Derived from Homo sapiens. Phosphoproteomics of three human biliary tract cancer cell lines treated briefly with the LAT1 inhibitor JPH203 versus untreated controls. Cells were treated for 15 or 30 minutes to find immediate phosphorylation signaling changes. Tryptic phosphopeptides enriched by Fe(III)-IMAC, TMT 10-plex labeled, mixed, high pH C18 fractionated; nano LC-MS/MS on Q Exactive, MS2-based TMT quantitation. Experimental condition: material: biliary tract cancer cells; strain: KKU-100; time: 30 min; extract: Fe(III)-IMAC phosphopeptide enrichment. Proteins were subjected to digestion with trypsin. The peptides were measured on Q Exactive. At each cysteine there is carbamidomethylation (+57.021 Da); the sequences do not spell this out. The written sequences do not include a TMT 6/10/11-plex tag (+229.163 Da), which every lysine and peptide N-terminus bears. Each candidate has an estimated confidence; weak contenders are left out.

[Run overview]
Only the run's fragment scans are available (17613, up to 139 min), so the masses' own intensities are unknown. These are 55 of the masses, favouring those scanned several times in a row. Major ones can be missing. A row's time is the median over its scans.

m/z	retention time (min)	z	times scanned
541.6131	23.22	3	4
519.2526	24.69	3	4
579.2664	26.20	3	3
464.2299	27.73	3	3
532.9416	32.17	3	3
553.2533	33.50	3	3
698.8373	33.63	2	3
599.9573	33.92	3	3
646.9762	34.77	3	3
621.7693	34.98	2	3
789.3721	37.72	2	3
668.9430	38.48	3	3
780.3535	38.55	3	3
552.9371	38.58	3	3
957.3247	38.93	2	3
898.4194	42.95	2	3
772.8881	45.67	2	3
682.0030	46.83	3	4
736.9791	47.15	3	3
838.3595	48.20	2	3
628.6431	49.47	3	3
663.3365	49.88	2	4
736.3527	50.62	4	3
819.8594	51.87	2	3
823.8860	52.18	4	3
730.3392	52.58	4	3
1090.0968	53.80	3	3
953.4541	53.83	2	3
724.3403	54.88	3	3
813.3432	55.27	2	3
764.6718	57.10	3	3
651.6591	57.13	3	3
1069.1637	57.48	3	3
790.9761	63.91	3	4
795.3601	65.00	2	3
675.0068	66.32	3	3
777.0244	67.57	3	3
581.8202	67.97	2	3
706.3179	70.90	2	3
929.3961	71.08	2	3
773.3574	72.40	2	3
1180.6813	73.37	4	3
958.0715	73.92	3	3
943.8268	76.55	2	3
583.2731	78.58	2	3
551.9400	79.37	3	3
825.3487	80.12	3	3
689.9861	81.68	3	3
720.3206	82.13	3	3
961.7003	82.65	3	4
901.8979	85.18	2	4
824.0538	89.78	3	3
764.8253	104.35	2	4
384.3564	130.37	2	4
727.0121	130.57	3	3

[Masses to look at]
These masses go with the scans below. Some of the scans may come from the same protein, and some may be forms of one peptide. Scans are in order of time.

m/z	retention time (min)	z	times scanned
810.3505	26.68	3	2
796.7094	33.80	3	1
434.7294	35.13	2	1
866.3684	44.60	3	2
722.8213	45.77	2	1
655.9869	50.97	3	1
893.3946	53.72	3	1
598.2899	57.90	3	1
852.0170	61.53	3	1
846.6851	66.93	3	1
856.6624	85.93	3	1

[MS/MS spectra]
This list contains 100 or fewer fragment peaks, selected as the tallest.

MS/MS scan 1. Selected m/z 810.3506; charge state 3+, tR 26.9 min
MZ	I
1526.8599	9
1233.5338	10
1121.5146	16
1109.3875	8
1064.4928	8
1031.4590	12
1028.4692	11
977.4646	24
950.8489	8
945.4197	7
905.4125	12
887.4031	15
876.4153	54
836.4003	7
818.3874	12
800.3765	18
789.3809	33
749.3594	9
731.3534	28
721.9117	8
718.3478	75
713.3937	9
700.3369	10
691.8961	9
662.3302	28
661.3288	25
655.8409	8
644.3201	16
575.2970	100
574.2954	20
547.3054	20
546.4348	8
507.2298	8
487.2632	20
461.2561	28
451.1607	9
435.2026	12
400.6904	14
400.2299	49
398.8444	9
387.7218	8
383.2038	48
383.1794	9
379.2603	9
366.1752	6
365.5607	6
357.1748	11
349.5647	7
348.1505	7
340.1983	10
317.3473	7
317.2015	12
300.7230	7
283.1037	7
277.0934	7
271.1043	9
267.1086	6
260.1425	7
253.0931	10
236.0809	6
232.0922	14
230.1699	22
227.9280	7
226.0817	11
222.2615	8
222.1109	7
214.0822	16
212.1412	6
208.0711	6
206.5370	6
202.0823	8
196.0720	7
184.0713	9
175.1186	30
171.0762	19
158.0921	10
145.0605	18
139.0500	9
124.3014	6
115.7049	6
Fragment annotation: -
First choice: none found

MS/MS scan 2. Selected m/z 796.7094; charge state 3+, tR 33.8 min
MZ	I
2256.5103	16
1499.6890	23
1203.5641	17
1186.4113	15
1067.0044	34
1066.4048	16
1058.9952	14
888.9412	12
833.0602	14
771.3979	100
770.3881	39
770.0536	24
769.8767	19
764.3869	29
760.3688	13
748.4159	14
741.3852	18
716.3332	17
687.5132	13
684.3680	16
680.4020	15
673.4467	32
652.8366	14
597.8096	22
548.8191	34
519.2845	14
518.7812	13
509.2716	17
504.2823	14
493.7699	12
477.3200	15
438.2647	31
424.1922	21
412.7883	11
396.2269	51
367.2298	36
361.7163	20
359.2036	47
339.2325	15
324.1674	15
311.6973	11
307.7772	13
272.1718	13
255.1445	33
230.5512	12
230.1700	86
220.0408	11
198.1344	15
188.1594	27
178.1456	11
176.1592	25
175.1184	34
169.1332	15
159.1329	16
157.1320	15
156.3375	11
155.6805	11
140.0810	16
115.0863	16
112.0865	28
Fragment annotation:
m/z 175.1184: y1 +R
m/z 272.1718: y2 +P
m/z 359.2036: y3 +S
m/z 684.3680: y6 +PVE
m/z 771.3979: y7 +S
m/z 1499.6890: y14
m/z 367.2298: b1 +H
m/z 438.2647: b2 +A
m/z 361.7163: b4(2+) +QR
m/z 255.1445: y2-NH3
m/z 396.2269: b5-H3PO4(2+)
m/z 509.2716: b7-H3PO4(2+)
m/z 760.3688: b12-H3PO4(2+)
m/z 339.2325: a1
m/z 112.0865: Imm-R-NH3
m/z 230.1700: whole tag
First choice: HAQRS[Phospho]PEASQTDSPVESPR
Conf.: high, 99%
Source protein: Tight junction protein ZO-3 (TJP3, O95049)

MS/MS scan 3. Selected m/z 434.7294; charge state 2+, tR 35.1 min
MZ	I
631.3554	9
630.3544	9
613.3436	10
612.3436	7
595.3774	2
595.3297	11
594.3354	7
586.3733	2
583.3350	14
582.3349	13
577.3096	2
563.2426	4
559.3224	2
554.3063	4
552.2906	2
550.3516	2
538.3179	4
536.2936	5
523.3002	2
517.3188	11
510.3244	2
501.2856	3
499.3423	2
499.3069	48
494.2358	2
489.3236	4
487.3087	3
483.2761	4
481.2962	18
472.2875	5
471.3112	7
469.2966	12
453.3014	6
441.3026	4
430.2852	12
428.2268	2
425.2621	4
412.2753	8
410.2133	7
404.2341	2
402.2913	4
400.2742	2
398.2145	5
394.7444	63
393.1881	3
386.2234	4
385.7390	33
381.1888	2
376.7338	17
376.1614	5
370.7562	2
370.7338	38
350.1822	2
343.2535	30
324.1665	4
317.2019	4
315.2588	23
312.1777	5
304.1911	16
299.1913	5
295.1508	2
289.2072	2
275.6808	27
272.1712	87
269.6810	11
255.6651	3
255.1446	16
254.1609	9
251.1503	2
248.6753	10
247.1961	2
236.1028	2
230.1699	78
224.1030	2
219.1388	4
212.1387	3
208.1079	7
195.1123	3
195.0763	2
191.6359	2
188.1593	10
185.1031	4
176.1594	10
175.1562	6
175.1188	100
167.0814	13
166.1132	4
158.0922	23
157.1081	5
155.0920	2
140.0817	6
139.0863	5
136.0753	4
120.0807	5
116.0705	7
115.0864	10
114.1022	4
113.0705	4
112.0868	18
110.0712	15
Fragment annotation: -
First choice: unidentified

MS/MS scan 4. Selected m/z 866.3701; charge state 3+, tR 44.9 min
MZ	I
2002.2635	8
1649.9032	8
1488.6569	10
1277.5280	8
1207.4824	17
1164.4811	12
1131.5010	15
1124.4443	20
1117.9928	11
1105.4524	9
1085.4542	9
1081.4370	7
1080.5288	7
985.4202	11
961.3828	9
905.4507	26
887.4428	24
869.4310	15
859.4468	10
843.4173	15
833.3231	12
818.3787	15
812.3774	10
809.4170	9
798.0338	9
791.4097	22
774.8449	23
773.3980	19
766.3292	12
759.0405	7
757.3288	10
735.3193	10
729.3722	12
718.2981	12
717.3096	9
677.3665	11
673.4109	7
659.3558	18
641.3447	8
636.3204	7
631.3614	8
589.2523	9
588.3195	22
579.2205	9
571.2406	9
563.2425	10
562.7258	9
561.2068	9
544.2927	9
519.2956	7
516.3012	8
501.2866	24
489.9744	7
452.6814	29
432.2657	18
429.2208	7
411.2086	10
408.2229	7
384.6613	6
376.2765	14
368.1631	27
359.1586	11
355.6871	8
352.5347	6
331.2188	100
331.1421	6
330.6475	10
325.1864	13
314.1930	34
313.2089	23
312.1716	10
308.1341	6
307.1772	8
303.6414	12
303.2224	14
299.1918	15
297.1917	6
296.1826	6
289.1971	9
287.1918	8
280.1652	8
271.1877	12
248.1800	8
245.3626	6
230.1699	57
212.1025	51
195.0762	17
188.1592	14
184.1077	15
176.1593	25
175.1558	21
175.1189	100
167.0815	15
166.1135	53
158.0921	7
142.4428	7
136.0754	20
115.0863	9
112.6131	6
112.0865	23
Fragment annotation:
m/z 175.1189: y1 +R
m/z 166.1135: y2(2+) +R
m/z 303.6414: y4(2+) +CD
m/z 735.3193: y5 +E
m/z 368.1631: y5(2+)
m/z 571.2406: y8(2+) +YQD
m/z 331.2188: b1 +T
m/z 432.2657: b2 +T
m/z 519.2956: b3 +S
m/z 757.3288: b5 +S[Phospho]A
m/z 985.4202: b7 +NN
m/z 158.0921: y1-NH3
m/z 313.2089: y2-H2O
m/z 314.1930: y2-NH3
m/z 429.2208: y3-NH3
m/z 589.2523: y4-NH3
m/z 717.3096: y5-H2O
m/z 718.2981: y5-NH3
m/z 359.1586: y5-H2O(2+)
m/z 833.3231: y6-NH3
m/z 961.3828: y7-NH3
m/z 1124.4443: y8-NH3
m/z 562.7258: y8-NH3(2+)
m/z 501.2866: b3-H2O
m/z 588.3195: b4-H3PO4
m/z 659.3558: b5-H3PO4
m/z 773.3980: b6-H3PO4
m/z 887.4428: b7-H3PO4
m/z 303.2224: a1
m/z 184.1077: NP-CO internal
m/z 212.1025: NP internal
m/z 325.1864: PNL internal
m/z 561.2068: ECDR internal
m/z 112.0865: Imm-R-NH3
m/z 136.0754: Imm-Y
m/z 230.1699: whole tag
First choice: TTSS[Phospho]ANNPNLM[Oxidation]YQDECDRR
Conf.: fairly high, 90%
Alternative assignments: TTS[Phospho]SANNPNLM[Oxidation]YQDECDRR (very low, 5%)
Source protein: Probable ATP-dependent RNA helicase DDX17 (DDX17, Q92841)

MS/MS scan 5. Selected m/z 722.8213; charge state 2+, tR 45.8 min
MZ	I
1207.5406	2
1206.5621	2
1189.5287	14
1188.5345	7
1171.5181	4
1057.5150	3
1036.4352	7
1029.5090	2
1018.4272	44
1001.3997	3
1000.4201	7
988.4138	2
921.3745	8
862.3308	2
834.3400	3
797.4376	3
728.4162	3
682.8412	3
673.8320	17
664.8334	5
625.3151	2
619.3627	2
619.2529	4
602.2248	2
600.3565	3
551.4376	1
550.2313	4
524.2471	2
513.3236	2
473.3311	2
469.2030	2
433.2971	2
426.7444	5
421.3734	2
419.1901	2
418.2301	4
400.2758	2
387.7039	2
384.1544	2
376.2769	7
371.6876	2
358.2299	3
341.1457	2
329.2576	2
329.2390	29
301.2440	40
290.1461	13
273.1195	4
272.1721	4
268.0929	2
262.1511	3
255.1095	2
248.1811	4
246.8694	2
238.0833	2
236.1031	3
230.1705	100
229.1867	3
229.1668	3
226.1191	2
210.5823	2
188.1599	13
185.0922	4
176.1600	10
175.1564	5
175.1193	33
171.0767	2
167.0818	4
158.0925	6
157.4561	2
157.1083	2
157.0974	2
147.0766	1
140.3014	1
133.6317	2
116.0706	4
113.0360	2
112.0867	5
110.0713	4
Fragment annotation:
m/z 175.1193: y1 +R
m/z 290.1461: y2 +D
m/z 419.1901: y3 +E
m/z 550.2313: y4 +M
m/z 329.2390: b1 +V
m/z 513.3236: b3 +PS
m/z 600.3565: b4 +S
m/z 728.4162: b5 +Q
m/z 157.1083: y1-H2O
m/z 158.0925: y1-NH3
m/z 273.1195: y2-NH3
m/z 619.2529: y5-H3PO4
m/z 834.3400: y7-H3PO4
m/z 921.3745: y8-H3PO4
m/z 1018.4272: y9-H3PO4
m/z 797.4376: b6-H3PO4
m/z 1057.5150: b8-H3PO4
m/z 301.2440: a1
m/z 673.8320: prec-H3PO4(2+)
m/z 157.0974: PS-CO internal
m/z 167.0818: PS-H2O internal
m/z 185.0922: PS internal
m/z 112.0867: Imm-R-NH3
m/z 230.1705: whole tag
First choice: VPSSQS[Phospho]MEDR
Conf.: high, 99%
Source protein: Tight junction protein ZO-3 (TJP3, O95049)

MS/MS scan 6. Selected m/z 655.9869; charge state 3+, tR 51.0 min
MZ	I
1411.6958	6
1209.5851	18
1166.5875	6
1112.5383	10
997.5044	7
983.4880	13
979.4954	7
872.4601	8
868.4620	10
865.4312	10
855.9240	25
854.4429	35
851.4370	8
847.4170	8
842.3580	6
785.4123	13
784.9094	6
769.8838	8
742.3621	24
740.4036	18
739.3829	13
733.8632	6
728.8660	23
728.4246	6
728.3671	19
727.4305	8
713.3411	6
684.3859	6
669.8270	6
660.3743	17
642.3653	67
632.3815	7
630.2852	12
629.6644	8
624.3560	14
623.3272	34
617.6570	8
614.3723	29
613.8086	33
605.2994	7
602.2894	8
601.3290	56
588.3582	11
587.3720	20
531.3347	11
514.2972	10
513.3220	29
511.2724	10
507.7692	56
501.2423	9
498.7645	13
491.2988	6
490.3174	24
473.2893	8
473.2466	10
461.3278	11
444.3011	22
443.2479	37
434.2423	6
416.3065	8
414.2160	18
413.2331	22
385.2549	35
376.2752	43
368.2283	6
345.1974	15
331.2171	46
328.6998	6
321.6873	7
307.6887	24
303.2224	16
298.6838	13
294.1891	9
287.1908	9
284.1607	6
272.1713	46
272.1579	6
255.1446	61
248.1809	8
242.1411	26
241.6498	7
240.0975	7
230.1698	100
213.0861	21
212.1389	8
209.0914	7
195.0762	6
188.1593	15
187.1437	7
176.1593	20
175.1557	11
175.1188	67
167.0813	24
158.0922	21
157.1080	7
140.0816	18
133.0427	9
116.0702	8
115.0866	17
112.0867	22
Fragment annotation:
m/z 175.1188: y1 +R
m/z 272.1713: y2 +P
m/z 385.2549: y3 +L
m/z 514.2972: y4 +E
m/z 601.3290: y5 +S
m/z 443.2479: y7(2+) +QR
m/z 507.7692: y8(2+) +E
m/z 613.8086: y10(2+) +PD
m/z 331.2171: b1 +T
m/z 444.3011: b2 +I
m/z 157.1080: y1-H2O
m/z 158.0922: y1-NH3
m/z 255.1446: y2-NH3
m/z 368.2283: y3-NH3
m/z 740.4036: y6-NH3
m/z 868.4620: y7-NH3
m/z 434.2423: y7-H2O(2+)
m/z 997.5044: y8-NH3
m/z 498.7645: y8-H2O(2+)
m/z 1112.5383: y9-NH3
m/z 1209.5851: y10-NH3
m/z 605.2994: y10-NH3(2+)
m/z 513.3220: b3-H3PO4
m/z 642.3653: b4-H3PO4
m/z 854.4429: b6-H3PO4
m/z 983.4880: b7-H3PO4
m/z 742.3621: b11-H3PO4(2+)
m/z 303.2224: a1
m/z 416.3065: a2
m/z 623.3272: prec-H3PO4(3+)
m/z 213.0861: PD internal
m/z 501.2423: EQRS internal
m/z 112.0867: Imm-R-NH3
m/z 230.1698: whole tag
First choice: TIS[Phospho]EPDEQRSELPR
Conf.: high, 99%
Source protein: Tight junction protein ZO-3 (TJP3, O95049)

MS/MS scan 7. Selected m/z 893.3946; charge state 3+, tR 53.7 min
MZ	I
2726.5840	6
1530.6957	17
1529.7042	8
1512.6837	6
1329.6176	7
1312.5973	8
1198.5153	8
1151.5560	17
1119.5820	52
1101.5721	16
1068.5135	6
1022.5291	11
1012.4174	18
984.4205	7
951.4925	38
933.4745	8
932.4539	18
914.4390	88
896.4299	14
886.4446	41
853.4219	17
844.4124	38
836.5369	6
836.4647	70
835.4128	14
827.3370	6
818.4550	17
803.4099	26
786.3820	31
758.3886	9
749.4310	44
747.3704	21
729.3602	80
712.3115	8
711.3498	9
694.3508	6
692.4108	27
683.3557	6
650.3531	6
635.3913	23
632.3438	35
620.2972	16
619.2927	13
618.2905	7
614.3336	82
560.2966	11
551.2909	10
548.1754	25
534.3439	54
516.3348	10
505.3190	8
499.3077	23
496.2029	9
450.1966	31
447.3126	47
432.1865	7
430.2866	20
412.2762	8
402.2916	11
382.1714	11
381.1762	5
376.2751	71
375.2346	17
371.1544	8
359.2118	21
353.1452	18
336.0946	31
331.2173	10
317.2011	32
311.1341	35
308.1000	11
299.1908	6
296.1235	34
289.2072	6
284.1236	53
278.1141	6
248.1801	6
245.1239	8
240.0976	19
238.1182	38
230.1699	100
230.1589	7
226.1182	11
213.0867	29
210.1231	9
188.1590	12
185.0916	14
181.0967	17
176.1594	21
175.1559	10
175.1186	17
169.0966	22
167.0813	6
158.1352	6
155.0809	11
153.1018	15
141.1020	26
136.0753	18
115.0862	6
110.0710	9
Fragment annotation:
m/z 376.2751: y1 +K
m/z 447.3126: y2 +A
m/z 534.3439: y3 +S
m/z 635.3913: y4 +T
m/z 692.4108: y5 +G
m/z 749.4310: y6 +G
m/z 836.4647: y7 +S
m/z 951.4925: y8 +D
m/z 1022.5291: y9 +A
m/z 1119.5820: y10 +P
m/z 560.2966: y10(2+)
m/z 1512.6837: y13 +T[Phospho]PD
m/z 317.2011: b1 +S
m/z 430.2866: b2 +L
m/z 712.3115: b4 +S[Phospho]D
m/z 827.3370: b5 +N[Deamidated]
m/z 1012.4174: b7 +GQ
m/z 516.3348: y3-H2O
m/z 818.4550: y7-H2O
m/z 933.4745: y8-H2O
m/z 1101.5721: y10-H2O
m/z 551.2909: y10-H2O(2+)
m/z 412.2762: b2-H2O
m/z 499.3077: b3-H3PO4
m/z 614.3336: b4-H3PO4
m/z 729.3602: b5-H3PO4
m/z 786.3820: b6-H3PO4
m/z 914.4390: b7-H3PO4
m/z 1068.5135: b9-H3PO4
m/z 289.2072: a1
m/z 402.2916: a2
m/z 984.4205: a7
m/z 141.1020: PA-CO internal
m/z 155.0809: PG internal
m/z 169.0966: PA internal
m/z 185.0916: PD-CO internal
m/z 213.0867: PD internal
m/z 226.1182: QP internal
m/z 284.1236: DPA internal
m/z 336.0946: PGT[Phospho] internal
m/z 371.1544: PADS internal
m/z 381.1762: PDPA internal
m/z 496.2029: PDPAD internal
m/z 548.1754: PGT[Phospho]PD internal
m/z 230.1699: whole tag
First choice: SLS[Phospho]DN[Deamidated]GQPGT[Phospho]PDPADSGGTSAK
Conf.: fairly high, 90%
Source protein: Small subunit processome component 20 homolog (UTP20, O75691)

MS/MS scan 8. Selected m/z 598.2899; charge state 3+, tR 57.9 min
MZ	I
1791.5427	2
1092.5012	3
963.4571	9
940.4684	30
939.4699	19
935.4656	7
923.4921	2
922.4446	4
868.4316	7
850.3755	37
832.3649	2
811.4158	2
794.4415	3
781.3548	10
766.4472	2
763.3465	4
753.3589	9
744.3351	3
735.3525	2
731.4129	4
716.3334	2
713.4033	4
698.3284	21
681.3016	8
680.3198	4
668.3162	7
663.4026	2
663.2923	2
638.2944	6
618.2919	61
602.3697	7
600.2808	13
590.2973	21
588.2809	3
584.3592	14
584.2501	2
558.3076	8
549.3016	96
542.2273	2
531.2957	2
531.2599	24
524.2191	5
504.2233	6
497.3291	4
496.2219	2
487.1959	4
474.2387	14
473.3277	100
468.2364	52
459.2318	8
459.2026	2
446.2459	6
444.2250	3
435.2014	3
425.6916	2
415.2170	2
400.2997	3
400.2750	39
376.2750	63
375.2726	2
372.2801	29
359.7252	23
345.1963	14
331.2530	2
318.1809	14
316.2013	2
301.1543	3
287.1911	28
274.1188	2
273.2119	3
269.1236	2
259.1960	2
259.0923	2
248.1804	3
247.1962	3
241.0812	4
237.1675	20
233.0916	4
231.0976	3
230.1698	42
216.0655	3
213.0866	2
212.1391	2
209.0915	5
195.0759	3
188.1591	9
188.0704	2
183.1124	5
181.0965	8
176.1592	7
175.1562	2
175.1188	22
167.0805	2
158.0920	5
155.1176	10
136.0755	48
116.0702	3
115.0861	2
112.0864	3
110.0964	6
Fragment annotation:
m/z 376.2750: y1 +K
m/z 473.3277: y2 +P
m/z 237.1675: y2(2+)
m/z 602.3697: y3 +E
m/z 731.4129: y4 +E
m/z 345.1963: b1 +D
m/z 474.2387: b2 +E
m/z 531.2599: b3 +G
m/z 618.2919: b4 +S
m/z 781.3548: b5 +Y
m/z 584.3592: y3-H2O
m/z 713.4033: y4-H2O
m/z 600.2808: b4-H2O
m/z 763.3465: b5-H2O
m/z 850.3755: b6-H3PO4
m/z 963.4571: b7-H3PO4
m/z 1092.5012: b8-H3PO4
m/z 446.2459: a2
m/z 590.2973: a4
m/z 753.3589: a5
m/z 136.0755: Imm-Y
m/z 230.1698: whole tag
First choice: DEGSYS[Phospho]LEEPK selected as M+1
Conf.: high, 99%
Source protein: Syndecan-1 (SDC1, P18827)

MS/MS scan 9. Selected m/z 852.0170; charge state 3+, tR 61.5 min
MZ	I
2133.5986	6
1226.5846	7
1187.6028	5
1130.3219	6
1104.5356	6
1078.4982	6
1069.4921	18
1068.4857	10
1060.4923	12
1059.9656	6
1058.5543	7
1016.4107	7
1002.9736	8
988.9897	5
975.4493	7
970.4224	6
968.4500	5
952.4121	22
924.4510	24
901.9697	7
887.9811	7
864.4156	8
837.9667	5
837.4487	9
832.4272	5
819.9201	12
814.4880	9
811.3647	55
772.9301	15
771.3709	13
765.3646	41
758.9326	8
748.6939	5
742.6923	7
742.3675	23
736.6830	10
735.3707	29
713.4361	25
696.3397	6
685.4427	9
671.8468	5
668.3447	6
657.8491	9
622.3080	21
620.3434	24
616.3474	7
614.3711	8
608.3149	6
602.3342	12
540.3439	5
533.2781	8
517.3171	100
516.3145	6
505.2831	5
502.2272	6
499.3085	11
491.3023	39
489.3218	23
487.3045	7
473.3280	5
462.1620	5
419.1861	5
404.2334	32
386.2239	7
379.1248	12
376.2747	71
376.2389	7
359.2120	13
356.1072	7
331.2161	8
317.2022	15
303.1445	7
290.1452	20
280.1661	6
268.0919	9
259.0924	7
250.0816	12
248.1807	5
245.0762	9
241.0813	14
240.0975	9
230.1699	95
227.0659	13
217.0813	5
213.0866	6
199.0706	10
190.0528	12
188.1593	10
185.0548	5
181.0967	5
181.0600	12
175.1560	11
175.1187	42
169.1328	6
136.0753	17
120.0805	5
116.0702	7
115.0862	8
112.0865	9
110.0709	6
Fragment annotation:
m/z 175.1187: y1 +R
m/z 290.1452: y2 +D
m/z 419.1861: y3 +E
m/z 359.2120: b1 +E
m/z 533.2781: b3 +SS
m/z 696.3397: b4 +Y
m/z 811.3647: b5 +D
m/z 924.4510: b6 +I
m/z 622.3080: b8(2+) +YR
m/z 671.8468: b9(2+) +V
m/z 502.2272: y4-CH4SO
m/z 1069.4921: b7-H2O
m/z 1226.5846: b8-NH3
m/z 331.2161: a1
m/z 505.2831: a3
m/z 668.3447: a4
m/z 112.0865: Imm-R-NH3
m/z 136.0753: Imm-Y
m/z 230.1699: whole tag
First choice: ESSYDIYRVPSS[Phospho]QS[Phospho]M[Oxidation]EDR
Conf.: low, 40%
Alternative assignments: ESSYDIYRVPS[Phospho]SQS[Phospho]M[Oxidation]EDR (very low, 30%); ESSYDIYRVPS[Phospho]S[Phospho]QSM[Oxidation]EDR (very low, 25%)
Source protein: Tight junction protein ZO-3 (TJP3, O95049)

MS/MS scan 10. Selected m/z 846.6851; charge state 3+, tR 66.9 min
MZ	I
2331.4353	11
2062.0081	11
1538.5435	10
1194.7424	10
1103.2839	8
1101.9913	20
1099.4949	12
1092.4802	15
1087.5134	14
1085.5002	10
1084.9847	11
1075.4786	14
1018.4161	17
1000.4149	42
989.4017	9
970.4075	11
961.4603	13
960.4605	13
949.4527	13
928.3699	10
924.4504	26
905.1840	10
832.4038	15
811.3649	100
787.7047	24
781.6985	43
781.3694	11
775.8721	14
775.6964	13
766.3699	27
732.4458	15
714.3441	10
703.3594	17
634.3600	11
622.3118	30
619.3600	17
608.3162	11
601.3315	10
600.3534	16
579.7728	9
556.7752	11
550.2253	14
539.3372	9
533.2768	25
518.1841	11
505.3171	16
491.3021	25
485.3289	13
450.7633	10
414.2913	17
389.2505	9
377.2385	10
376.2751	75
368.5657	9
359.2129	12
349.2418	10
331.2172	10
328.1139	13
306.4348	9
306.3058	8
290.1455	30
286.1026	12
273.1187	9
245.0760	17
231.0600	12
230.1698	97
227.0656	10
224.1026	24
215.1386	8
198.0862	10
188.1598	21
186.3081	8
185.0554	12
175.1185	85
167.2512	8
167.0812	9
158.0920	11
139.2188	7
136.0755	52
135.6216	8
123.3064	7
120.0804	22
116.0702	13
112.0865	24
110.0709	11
Fragment annotation:
m/z 175.1185: y1 +R
m/z 290.1455: y2 +D
m/z 550.2253: y4 +ME
m/z 359.2129: b1 +E
m/z 533.2768: b3 +SS
m/z 811.3649: b5 +YD
m/z 924.4504: b6 +I
m/z 1087.5134: b7 +Y
m/z 622.3118: b8(2+) +R
m/z 158.0920: y1-NH3
m/z 273.1187: y2-NH3
m/z 331.2172: a1
m/z 112.0865: Imm-R-NH3
m/z 136.0755: Imm-Y
m/z 230.1698: whole tag
First choice: ESSYDIYRVPSS[Phospho]QS[Phospho]MEDR
Conf.: very low, 35%
Alternative assignments: ESSYDIYRVPS[Phospho]SQS[Phospho]MEDR (very low, 30%); ESSYDIYRVPS[Phospho]S[Phospho]QSMEDR (very low, 20%)
Source protein: Tight junction protein ZO-3 (TJP3, O95049)

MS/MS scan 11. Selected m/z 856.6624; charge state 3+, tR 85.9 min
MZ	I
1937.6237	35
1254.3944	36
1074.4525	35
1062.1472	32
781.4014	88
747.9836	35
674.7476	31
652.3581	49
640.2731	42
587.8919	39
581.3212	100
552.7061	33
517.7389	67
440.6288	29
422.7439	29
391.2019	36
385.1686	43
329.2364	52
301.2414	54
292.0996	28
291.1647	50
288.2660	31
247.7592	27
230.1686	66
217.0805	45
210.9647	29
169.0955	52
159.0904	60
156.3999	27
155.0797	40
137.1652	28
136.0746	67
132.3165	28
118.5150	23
Fragment annotation:
m/z 329.2364: b1 +V
m/z 581.3212: b3 +HD
m/z 291.1647: b3(2+)
m/z 652.3581: b4 +A
m/z 781.4014: b5 +E
m/z 391.2019: b5(2+)
m/z 301.2414: a1
m/z 385.1686: PATD internal
m/z 136.0746: Imm-Y
m/z 159.0904: Imm-W
m/z 230.1686: whole tag
First choice: VHDAESS[Phospho]DEDGY[Phospho]DWGPATDL
Conf.: very low, 15%
Alternative assignments: VHDAESS[Phospho]DEDGYDWGPAT[Phospho]DL (very low, 15%); VHDAES[Phospho]S[Phospho]DEDGYDWGPATDL (very low, 10%); VHDAESSDEDGY[Phospho]DWGPAT[Phospho]DL (very low, 10%); something else (low, 50%)
Source protein: Tight junction protein ZO-3 (TJP3, O95049), if the peptide is right

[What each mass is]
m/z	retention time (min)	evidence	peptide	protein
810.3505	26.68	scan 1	unassigned	-
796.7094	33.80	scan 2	HAQRS[Phospho]PEASQTDSPVESPR	TJP3
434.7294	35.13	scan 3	unassigned	-
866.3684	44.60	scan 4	TTSS[Phospho]ANNPNLM[Oxidation]YQDECDRR (site uncertain)	DDX17
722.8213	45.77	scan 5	VPSSQS[Phospho]MEDR	TJP3
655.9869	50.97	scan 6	TIS[Phospho]EPDEQRSELPR	TJP3
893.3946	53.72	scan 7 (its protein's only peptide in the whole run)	SLS[Phospho]DN[Deamidated]GQPGT[Phospho]PDPADSGGTSAK	UTP20 (rests on one peptide)
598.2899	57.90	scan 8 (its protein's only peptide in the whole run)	DEGSYS[Phospho]LEEPK selected as M+1	SDC1 (rests on one peptide)
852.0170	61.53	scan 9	ESSYDIYRVPSS[Phospho]QS[Phospho]M[Oxidation]EDR (site uncertain)	TJP3
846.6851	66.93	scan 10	ESSYDIYRVPSS[Phospho]QS[Phospho]MEDR (site uncertain)	TJP3
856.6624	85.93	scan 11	VHDAESS[Phospho]DEDGY[Phospho]DWGPATDL (only a guess)	TJP3, if the peptide is right

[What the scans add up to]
- Scans 2, 5, 6, 9 and 10: 4 peptides of Tight junction protein ZO-3 (TJP3, O95049). These scans cover residues 315-333 and 344-375 of its 919 residues. Scan 11 may belong here too.